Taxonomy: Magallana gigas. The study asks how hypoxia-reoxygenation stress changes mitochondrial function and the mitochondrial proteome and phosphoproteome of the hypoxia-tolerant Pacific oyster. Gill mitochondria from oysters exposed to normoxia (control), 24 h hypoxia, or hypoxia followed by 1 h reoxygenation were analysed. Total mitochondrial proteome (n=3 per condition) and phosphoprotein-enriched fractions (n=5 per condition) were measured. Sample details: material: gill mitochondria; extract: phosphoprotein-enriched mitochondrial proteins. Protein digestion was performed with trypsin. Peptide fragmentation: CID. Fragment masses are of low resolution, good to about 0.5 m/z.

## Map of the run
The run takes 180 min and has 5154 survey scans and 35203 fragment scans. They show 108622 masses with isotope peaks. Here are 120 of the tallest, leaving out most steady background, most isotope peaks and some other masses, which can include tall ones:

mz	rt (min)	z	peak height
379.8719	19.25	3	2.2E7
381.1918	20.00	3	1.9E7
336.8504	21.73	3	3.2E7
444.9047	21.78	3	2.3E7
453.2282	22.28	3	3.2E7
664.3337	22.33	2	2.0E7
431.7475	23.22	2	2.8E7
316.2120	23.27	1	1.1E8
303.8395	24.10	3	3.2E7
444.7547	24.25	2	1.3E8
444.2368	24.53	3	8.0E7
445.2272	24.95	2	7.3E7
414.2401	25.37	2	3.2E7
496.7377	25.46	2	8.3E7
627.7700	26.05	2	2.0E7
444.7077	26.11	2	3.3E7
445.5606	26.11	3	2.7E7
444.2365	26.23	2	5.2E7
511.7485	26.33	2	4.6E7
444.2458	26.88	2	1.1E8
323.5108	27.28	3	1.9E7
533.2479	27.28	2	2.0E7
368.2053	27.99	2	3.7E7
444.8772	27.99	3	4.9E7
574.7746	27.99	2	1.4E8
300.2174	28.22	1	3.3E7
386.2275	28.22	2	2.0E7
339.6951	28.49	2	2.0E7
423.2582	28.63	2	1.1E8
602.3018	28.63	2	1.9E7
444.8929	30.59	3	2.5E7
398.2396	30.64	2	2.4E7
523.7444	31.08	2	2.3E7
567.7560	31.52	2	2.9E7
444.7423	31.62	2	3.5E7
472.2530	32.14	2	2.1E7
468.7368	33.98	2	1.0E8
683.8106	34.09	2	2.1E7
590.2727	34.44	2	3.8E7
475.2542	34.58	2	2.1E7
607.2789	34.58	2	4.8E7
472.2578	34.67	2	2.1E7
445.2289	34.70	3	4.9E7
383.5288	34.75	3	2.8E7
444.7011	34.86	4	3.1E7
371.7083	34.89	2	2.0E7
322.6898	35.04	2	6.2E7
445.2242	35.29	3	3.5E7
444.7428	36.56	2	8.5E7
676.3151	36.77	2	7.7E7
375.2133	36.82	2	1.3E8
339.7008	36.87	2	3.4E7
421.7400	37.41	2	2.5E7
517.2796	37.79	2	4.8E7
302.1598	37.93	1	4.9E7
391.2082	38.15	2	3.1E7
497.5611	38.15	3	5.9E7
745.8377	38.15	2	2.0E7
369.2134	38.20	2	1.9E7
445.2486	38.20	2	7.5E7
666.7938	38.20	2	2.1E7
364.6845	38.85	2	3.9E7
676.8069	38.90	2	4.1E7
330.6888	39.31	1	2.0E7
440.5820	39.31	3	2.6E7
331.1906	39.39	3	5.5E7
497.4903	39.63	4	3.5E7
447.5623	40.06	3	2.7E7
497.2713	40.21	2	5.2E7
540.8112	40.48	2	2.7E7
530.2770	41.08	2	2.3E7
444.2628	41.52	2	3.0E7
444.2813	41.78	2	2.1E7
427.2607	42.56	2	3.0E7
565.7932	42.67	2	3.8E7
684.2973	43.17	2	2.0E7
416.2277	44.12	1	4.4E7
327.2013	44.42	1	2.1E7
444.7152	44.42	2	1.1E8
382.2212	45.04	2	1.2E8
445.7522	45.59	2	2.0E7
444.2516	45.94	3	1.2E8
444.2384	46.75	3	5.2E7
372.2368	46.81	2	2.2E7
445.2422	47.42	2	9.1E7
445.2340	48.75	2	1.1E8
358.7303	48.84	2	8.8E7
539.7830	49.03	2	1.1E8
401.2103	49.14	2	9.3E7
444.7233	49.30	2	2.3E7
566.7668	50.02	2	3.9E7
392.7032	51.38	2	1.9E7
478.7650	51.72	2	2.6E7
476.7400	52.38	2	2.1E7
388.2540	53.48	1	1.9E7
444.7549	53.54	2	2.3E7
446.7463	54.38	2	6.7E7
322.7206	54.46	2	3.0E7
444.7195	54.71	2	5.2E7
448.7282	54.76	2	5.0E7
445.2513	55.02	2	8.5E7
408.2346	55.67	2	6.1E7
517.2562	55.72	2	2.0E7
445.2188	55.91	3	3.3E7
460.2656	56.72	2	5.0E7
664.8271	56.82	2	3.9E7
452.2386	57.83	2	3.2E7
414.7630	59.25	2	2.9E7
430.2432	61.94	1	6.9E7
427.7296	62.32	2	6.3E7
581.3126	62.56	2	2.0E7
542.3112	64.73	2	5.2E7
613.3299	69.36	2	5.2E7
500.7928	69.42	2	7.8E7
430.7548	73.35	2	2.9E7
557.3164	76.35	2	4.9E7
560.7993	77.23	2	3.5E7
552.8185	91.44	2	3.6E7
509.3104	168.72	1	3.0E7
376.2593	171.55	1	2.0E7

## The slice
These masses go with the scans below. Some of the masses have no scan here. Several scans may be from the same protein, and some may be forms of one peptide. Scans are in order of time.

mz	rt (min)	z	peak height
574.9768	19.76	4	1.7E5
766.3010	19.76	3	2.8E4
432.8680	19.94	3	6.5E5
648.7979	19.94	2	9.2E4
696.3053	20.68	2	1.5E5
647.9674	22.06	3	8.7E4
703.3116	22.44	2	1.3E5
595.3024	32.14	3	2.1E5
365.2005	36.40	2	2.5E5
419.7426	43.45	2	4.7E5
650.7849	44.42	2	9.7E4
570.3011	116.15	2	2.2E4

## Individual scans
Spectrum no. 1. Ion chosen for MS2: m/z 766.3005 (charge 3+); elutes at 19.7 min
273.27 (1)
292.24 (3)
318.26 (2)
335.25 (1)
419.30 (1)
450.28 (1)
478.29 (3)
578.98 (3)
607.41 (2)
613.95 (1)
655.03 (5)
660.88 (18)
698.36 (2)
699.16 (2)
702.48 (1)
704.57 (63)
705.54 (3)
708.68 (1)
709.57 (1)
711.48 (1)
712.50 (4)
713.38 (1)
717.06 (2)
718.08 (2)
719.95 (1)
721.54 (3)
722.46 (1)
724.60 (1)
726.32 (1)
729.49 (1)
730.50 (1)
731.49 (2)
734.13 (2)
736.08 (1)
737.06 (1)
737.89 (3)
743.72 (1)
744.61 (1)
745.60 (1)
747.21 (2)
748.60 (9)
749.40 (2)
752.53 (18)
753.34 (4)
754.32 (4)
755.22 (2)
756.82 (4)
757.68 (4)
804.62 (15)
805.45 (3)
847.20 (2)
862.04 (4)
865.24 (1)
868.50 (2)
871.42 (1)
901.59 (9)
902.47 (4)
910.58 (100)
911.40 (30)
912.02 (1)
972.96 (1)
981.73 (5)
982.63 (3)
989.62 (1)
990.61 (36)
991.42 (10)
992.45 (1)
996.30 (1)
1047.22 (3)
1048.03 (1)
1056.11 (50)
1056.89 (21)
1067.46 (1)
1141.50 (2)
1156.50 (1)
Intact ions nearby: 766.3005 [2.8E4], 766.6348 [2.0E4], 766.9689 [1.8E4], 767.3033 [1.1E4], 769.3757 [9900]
Ranking:
1) SVMC(+57.02)PDGQHEC(+57.02)KDGQTC(+57.02)C(+57.02)K - 0.99
Source protein: Granulins domain-containing protein (A0A8W8MQI2, Magallana gigas)
Assignments:
b3	318.26
b4	478.29
y9++	578.98
y15+++	607.41
y16+++	660.88
y17+++	704.57
b7	747.21
y13++	804.62
y14++	862.04
y15-H2O++	901.59
y15++	910.58
y16++	990.61
y17++	1056.11

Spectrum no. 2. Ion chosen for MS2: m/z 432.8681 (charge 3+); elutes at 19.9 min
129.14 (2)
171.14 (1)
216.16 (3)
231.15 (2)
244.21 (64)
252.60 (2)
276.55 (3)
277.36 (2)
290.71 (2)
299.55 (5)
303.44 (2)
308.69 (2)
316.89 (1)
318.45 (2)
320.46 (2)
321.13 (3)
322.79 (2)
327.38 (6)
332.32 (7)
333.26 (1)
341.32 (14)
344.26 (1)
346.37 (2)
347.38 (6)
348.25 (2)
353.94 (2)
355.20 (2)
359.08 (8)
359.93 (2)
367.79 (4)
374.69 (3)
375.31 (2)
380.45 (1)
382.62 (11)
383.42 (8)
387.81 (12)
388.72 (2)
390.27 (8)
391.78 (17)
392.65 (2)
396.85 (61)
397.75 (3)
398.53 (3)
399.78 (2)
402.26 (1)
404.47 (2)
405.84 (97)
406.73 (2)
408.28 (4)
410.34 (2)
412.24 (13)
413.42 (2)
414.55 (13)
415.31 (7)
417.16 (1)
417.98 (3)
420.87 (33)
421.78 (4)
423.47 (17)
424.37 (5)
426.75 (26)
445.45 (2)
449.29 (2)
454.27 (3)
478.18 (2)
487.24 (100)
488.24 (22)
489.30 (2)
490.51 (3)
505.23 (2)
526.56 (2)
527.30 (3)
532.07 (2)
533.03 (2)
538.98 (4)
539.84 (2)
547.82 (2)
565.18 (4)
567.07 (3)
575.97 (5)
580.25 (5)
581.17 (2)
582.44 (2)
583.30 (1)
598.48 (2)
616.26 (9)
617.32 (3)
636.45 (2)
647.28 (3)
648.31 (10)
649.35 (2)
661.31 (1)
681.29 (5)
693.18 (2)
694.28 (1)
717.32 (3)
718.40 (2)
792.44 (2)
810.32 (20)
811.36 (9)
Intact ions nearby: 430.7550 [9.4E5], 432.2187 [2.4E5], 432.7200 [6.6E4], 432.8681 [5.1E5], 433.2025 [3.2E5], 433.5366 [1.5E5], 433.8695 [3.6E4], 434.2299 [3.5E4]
Ranking:
1) YREMTEPGGEK - 0.99
Source protein: Arb2 domain-containing protein (CGI_10003651, K1R8U3, Magallana gigas)
Assignments:
y5++	244.21
b5++	341.32
y4	390.27
b6-H2O++	396.85
b6++	405.84
b7++	454.27
y5	487.24
y5 iso1	488.24
b4	580.25
b4 iso1	581.17
y6	616.26
y6 iso1	617.32
b5	681.29
y7	717.32
y7 iso1	718.40
b6	810.32
b6 iso1	811.36

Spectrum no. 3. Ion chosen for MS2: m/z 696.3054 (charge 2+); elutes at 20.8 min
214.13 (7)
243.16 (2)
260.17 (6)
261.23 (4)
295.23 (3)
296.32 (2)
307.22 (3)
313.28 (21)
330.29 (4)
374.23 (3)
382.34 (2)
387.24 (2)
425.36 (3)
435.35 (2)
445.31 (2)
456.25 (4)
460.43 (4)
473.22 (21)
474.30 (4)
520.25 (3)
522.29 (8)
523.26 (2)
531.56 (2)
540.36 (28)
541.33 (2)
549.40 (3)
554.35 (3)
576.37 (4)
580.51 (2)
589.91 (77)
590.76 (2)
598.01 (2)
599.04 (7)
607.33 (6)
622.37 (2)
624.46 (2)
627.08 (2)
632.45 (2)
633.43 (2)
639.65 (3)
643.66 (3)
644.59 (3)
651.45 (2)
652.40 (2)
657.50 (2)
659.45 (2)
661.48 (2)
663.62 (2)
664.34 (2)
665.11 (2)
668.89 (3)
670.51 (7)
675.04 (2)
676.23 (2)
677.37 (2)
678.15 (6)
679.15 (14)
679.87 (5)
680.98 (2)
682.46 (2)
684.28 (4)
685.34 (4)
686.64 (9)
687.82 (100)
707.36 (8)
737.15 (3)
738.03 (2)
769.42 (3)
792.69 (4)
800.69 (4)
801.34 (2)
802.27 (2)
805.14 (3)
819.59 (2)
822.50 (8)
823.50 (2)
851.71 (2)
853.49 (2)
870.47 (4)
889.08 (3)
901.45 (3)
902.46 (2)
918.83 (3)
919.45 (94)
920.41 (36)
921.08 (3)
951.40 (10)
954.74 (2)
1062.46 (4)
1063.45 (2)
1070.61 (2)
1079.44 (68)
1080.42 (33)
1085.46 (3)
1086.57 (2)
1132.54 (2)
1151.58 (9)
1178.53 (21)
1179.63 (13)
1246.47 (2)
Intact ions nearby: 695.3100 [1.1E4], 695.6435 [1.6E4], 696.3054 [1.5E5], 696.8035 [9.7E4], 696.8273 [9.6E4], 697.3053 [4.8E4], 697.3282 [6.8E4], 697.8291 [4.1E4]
Ranking:
1) NVVC(+57.02)PDGQSQC(+57.02)K - 0.99
Source protein: Granulins domain-containing protein (A0A8W8MQI2, Magallana gigas)
Assignments:
b2	214.13
b3-H2O	295.23
y2	307.22
b3	313.28
a4	445.31
b4-NH3	456.25
b4	473.22
b4 iso1	474.30
y4	522.29
y4 iso1	523.26
y9++	540.36
y10++	589.91
b6	685.34
y6	707.36
y7	822.50
y7 iso1	823.50
b8-NH3	853.49
b8	870.47
y8-H2O	901.45
y8	919.45
y8 iso1	920.41
y9-NH3	1062.46
y9-NH3 iso1	1063.45
y9	1079.44
y9 iso1	1080.42
b10	1085.46
b10 iso1	1086.57
y10	1178.53
y10 iso1	1179.63

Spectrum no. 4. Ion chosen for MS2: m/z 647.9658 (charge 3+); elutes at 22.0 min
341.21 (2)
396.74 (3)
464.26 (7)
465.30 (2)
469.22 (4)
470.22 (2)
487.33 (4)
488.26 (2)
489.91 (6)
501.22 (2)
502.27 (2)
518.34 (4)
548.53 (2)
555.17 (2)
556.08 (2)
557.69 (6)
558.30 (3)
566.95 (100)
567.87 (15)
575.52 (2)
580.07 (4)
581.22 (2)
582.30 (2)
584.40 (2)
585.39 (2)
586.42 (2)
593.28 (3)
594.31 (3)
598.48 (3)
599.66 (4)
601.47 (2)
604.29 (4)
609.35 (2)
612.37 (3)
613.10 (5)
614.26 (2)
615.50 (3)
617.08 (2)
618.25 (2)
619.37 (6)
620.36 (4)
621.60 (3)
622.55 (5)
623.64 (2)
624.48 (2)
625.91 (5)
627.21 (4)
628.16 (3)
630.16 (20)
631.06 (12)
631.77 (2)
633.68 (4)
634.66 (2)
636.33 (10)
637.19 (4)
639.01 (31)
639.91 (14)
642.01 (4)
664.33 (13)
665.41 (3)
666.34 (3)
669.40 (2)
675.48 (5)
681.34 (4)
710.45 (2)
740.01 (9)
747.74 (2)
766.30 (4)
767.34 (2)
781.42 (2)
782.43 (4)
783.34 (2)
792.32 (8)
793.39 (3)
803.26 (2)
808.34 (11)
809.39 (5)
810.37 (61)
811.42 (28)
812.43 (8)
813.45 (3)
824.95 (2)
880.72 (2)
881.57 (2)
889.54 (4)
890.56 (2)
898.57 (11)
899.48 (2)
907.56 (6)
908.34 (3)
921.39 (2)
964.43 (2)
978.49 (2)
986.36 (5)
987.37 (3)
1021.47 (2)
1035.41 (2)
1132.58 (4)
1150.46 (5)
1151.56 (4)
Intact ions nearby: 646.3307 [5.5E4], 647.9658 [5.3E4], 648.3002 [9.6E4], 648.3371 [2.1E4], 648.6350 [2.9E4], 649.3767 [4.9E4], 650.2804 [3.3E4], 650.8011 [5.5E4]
Against scan 2, this peptide measures about 645.29 Da heavier. Shared peaks include that scan's b5 and b6. Moved by the same mass, divided by the ion's charge: scan 2's y5 to 1132.58 (y11 here), y5++ to 566.95 (y11++ here).
Ranking:
1) YREMTEPGGEKAESSE(+14.02)K - 0.85
Source protein: Arb2 domain-containing protein (CGI_10003651, K1R8U3, Magallana gigas)
Assignments:
y4	464.26
y4 iso1	465.30
y9++	489.91
y10++	518.34
y11++	566.95
y5	593.28
y6	664.33
y6 iso1	665.41
b5	681.34
b13++	740.01
b6	810.37
b6 iso1	811.42
b16++	898.57
y8	921.39
b8	964.43
y9	978.49
b9	1021.47
y11	1132.58
b10	1150.46
b10 iso1	1151.56

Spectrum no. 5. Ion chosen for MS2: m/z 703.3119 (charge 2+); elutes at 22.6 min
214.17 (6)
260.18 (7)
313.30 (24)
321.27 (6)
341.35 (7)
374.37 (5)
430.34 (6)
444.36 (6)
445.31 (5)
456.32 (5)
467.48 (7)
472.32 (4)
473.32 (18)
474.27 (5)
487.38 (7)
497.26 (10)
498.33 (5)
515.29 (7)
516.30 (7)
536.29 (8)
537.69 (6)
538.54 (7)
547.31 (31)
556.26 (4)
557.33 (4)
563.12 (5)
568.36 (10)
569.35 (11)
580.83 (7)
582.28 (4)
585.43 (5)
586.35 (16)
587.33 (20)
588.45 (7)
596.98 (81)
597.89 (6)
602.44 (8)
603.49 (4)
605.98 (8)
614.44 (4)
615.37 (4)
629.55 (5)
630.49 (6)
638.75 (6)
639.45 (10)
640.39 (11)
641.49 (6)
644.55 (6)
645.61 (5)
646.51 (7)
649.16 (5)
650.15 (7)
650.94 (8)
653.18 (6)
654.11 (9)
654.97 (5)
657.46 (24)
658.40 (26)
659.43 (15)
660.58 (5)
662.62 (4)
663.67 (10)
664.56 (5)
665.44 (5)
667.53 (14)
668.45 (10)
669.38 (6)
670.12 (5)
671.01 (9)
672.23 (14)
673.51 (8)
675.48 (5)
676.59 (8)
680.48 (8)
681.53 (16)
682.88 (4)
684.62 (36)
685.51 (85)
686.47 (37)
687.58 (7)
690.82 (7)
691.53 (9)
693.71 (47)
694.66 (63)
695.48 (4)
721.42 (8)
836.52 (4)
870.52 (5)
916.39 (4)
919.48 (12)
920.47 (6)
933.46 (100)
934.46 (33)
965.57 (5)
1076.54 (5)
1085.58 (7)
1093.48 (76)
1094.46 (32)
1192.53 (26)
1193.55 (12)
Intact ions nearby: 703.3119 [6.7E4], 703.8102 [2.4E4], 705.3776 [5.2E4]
Against scan 3, this peptide measures about 14.01 Da heavier. Recurring here: that scan's b2, b3, b4, b6, b8 and b10. Moved by the same mass: that scan's y2 to 321.27, y4 to 536.29, y6 to 721.42, y7 to 836.52, y8 to 933.46.
Ranking:
1) NVVC(+57.02)PDGQSQC(+71.04)K - 0.75
Source protein: Granulins domain-containing protein (A0A8W8MQI2, Magallana gigas), if the peptide is right
Assignments:
b2	214.17
b3	313.30
y2	321.27
b4-NH3	456.32
b4	473.32
b4 iso1	474.27
y4	536.29
y9++	547.31
y10++	596.98
b6	685.51
b6 iso1	686.47
prec-H2O++	694.66
y6	721.42
y7	836.52
b8	870.52
y8	933.46
y8 iso1	934.46
y9-NH3	1076.54
b10	1085.58
y9	1093.48
y9 iso1	1094.46
y10	1192.53
y10 iso1	1193.55

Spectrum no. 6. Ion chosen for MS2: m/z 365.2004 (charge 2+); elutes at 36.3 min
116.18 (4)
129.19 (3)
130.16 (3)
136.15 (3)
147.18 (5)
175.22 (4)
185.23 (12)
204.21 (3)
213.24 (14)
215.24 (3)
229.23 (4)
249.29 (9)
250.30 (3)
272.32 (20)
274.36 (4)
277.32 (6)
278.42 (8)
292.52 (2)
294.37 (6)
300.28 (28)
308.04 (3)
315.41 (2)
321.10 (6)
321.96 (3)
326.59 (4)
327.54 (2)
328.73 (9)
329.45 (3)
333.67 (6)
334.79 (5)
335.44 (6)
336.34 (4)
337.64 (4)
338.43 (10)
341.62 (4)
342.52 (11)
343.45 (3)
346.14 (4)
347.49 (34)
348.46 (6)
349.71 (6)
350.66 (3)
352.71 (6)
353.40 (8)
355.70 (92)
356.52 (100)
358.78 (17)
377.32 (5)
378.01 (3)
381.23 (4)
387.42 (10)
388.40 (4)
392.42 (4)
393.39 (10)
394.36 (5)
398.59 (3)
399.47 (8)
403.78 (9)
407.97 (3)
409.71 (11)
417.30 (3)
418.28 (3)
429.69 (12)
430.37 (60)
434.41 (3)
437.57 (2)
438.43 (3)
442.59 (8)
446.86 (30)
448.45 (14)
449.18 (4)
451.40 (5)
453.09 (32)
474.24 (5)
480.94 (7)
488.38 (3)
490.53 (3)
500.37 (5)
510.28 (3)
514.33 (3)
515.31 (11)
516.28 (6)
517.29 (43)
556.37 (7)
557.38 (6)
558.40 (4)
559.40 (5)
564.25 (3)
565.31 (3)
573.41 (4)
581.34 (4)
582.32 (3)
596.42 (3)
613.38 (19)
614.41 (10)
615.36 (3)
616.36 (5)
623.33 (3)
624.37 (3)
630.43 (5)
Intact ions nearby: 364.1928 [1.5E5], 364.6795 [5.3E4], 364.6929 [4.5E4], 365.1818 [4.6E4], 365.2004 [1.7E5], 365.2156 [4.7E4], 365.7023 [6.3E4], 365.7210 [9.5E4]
Ranking: no confident match

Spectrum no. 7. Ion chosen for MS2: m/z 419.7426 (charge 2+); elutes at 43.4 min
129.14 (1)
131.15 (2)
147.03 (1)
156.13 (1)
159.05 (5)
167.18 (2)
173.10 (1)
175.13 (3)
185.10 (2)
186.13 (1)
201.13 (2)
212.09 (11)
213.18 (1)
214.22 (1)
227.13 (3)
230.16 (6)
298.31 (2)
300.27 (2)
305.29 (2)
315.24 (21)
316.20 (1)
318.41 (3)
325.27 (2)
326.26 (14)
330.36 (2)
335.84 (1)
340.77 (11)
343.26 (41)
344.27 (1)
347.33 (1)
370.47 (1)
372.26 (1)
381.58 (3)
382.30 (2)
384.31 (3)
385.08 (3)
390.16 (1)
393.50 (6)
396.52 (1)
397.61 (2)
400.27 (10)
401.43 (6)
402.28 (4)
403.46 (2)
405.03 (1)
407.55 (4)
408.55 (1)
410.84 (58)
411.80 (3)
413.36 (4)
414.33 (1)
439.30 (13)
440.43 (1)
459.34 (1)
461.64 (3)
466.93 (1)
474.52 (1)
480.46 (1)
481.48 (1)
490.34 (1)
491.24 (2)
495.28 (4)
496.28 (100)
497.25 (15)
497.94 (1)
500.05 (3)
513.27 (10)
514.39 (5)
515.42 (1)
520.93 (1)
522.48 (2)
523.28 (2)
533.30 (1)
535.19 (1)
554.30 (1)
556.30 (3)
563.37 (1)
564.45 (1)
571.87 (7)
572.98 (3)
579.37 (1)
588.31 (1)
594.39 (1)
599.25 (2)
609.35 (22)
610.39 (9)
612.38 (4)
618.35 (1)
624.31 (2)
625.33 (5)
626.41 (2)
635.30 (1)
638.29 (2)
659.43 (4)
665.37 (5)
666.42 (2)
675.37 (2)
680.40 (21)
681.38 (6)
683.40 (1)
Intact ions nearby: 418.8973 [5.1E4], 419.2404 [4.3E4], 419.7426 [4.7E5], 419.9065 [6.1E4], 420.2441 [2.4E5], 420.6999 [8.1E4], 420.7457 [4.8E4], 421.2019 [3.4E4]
Ranking:
1) ASAIGIVAH - 0.99
Source protein: Arb2 domain-containing protein (CGI_10003651, K1R8U3, Magallana gigas)
Assignments:
b2	159.05
b3-H2O	212.09
y2	227.13
b3	230.16
y6++	305.29
a4	315.24
y3	326.26
y7++	340.77
b4	343.26
y8++	384.31
b5	400.27
prec-H2O++	410.84
y4	439.30
y4 iso1	440.43
b6-H2O	495.28
y5	496.28
y5 iso1	497.25
b6	513.27
b6 iso1	514.39
y6	609.35
y6 iso1	610.39
b7	612.38
b8-H2O	665.37
b8-H2O iso1	666.42
y7	680.40
y7 iso1	681.38

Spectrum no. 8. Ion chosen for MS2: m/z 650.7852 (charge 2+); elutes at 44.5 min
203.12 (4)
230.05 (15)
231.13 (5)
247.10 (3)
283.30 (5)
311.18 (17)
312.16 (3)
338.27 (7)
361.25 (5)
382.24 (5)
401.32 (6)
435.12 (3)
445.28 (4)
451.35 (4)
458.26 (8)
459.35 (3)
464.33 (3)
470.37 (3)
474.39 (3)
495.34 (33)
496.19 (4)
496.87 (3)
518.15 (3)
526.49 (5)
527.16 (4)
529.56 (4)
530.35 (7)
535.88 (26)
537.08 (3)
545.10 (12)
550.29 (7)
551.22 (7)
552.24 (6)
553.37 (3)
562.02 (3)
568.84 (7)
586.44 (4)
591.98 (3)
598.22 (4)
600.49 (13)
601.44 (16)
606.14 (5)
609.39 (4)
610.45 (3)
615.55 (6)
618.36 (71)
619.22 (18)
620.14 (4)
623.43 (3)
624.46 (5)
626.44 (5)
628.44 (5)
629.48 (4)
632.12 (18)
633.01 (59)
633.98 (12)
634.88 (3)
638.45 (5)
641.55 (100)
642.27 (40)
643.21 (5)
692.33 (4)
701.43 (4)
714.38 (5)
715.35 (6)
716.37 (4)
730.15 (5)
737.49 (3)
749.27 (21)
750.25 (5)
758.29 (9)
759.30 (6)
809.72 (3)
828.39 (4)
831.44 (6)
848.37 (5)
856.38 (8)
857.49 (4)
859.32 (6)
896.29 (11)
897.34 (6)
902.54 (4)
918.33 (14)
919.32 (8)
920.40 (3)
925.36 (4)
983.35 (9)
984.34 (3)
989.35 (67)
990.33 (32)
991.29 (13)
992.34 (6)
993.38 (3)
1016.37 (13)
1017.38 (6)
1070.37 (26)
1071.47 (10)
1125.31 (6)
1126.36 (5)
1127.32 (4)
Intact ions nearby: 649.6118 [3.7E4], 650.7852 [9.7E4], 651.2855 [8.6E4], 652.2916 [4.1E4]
Ranking:
1) VMSSFGM(+15.99)SGPER - 0.99
Source protein: Protein TFG (CGI_10009756, K1PJM5, Magallana gigas)
Assignments:
a2	203.12
y4	458.26
y4 iso1	459.35
y10++	535.88
y5	545.10
y11++	601.44
prec-H2O++	641.55
y6	692.33
y7	749.27
y7 iso1	750.25
y8	896.29
y8 iso1	897.34
y9	983.35
y9 iso1	984.34
y10	1070.37
y10 iso1	1071.47

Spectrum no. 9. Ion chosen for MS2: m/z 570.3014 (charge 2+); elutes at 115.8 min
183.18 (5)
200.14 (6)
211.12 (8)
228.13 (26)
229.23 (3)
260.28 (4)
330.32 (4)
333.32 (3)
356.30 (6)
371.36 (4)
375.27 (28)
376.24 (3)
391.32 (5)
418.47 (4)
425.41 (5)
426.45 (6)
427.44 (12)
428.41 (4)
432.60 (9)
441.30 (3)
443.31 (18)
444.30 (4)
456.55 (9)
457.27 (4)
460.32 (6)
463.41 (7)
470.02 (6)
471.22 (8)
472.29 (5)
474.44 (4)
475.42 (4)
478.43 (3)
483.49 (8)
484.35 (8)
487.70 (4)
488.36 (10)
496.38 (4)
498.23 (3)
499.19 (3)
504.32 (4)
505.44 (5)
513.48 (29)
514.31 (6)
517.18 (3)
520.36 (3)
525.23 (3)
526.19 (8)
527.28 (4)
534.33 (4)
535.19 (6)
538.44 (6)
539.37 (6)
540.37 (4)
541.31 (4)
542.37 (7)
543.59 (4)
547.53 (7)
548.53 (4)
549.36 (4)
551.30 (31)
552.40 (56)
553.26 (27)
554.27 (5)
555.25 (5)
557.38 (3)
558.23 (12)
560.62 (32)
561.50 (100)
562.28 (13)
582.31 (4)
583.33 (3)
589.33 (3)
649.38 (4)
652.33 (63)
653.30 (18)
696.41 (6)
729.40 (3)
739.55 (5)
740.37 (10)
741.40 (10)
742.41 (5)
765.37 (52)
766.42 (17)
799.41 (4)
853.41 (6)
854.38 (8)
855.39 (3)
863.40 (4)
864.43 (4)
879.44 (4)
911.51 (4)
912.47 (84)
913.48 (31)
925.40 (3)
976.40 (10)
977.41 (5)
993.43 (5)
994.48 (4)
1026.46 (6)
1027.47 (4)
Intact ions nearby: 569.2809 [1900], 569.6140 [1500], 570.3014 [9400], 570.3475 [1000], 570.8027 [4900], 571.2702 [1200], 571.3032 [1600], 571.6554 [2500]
Ranking:
1) LNFLTC(+57.02)MLK - 0.99
Source protein: Transketolase-like pyrimidine-binding domain-containing protein (A0A8W8IA51, Magallana gigas)
Assignments:
a2	200.14
b2-NH3	211.12
b2	228.13
y2	260.28
b3	375.27
b3 iso1	376.24
y3	391.32
b4-NH3	471.22
b4	488.36
y4	551.30
prec-H2O++	561.50
b5	589.33
y5	652.33
y5 iso1	653.30
y6	765.37
y6 iso1	766.42
b7-NH3	863.40
y7	912.47
y7 iso1	913.48
b8-NH3	976.40
b8-NH3 iso1	977.41
b8	993.43
b8 iso1	994.48
y8	1026.46
y8 iso1	1027.47

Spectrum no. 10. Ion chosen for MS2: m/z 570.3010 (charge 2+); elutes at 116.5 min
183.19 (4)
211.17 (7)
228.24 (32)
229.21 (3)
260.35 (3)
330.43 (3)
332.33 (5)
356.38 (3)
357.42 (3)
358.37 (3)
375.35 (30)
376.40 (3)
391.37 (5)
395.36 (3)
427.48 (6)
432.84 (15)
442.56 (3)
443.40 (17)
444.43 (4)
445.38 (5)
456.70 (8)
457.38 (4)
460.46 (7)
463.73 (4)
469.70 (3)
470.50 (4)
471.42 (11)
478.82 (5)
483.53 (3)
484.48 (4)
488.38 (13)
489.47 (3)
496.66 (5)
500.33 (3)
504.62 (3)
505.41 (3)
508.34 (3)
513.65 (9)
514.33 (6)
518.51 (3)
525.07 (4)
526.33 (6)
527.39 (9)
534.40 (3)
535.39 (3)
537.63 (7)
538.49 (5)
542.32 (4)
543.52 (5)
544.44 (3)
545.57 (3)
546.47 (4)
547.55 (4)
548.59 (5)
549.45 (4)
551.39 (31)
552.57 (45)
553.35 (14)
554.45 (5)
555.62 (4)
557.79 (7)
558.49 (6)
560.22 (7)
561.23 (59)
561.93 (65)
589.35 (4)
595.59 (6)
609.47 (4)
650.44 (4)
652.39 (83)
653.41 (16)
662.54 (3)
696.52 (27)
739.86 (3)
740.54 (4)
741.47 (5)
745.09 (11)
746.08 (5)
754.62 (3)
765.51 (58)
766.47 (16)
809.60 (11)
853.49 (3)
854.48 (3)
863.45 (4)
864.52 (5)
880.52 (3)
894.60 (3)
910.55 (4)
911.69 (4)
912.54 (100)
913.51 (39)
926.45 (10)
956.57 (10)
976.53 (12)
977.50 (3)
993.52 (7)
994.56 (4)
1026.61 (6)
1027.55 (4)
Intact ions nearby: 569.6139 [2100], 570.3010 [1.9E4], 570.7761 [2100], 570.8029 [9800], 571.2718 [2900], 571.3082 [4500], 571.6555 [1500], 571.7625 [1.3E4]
The same precursor as scan 9. Recurring here: that scan's b8, y2, y3, y4, y5, y6, y7 and y8.
Ranking:
1) LNFLTC(+57.02)MLK - 0.99
Source protein: Transketolase-like pyrimidine-binding domain-containing protein (A0A8W8IA51, Magallana gigas)
Assignments:
b2-NH3	211.17
b2	228.24
y2	260.35
b3	375.35
b3 iso1	376.40
y3	391.37
y7++	456.70
b4-NH3	471.42
b4	488.38
b4 iso1	489.47
y4	551.39
prec-H2O++	561.23
b5	589.35
y5	652.39
y5 iso1	653.41
y6	765.51
y6 iso1	766.47
b7-NH3	863.45
b7	880.52
y7-H2O	894.60
y7	912.54
y7 iso1	913.51
b8-NH3	976.53
b8-NH3 iso1	977.50
b8	993.52
b8 iso1	994.56
y8	1026.61
y8 iso1	1027.55

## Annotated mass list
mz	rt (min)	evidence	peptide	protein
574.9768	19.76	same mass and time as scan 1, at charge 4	SVMC(+57.02)PDGQHEC(+57.02)KDGQTC(+57.02)C(+57.02)K	Granulins domain-containing protein (A0A8W8MQI2)
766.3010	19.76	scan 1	SVMC(+57.02)PDGQHEC(+57.02)KDGQTC(+57.02)C(+57.02)K	Granulins domain-containing protein (A0A8W8MQI2)
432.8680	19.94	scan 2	YREMTEPGGEK	Arb2 domain-containing protein (K1R8U3)
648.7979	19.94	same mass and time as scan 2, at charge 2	YREMTEPGGEK	Arb2 domain-containing protein (K1R8U3)
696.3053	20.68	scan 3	NVVC(+57.02)PDGQSQC(+57.02)K	Granulins domain-containing protein (A0A8W8MQI2)
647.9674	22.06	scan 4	YREMTEPGGEKAESSE(+14.02)K	Arb2 domain-containing protein (K1R8U3)
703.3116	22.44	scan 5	NVVC(+57.02)PDGQSQC(+71.04)K (uncertain)	Granulins domain-containing protein (A0A8W8MQI2), if the peptide is right
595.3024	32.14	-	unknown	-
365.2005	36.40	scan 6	unknown	-
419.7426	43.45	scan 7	ASAIGIVAH	Arb2 domain-containing protein (K1R8U3)
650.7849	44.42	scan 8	VMSSFGM(+15.99)SGPER	Protein TFG (K1PJM5)
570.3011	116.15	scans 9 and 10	LNFLTC(+57.02)MLK	Transketolase-like pyrimidine-binding domain-containing protein (A0A8W8IA51)

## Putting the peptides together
- Scans 1 and 3: 2 peptides of Granulins domain-containing protein (A0A8W8MQI2, Magallana gigas). These scans cover residues 256-274 and 641-652 of its 1755 residues. Scan 5 may belong here too.
- Scans 2, 4 and 7: 3 peptides of Arb2 domain-containing protein (CGI_10003651, K1R8U3, Magallana gigas). These scans cover residues 289-297 and 398-414 of its 453 residues.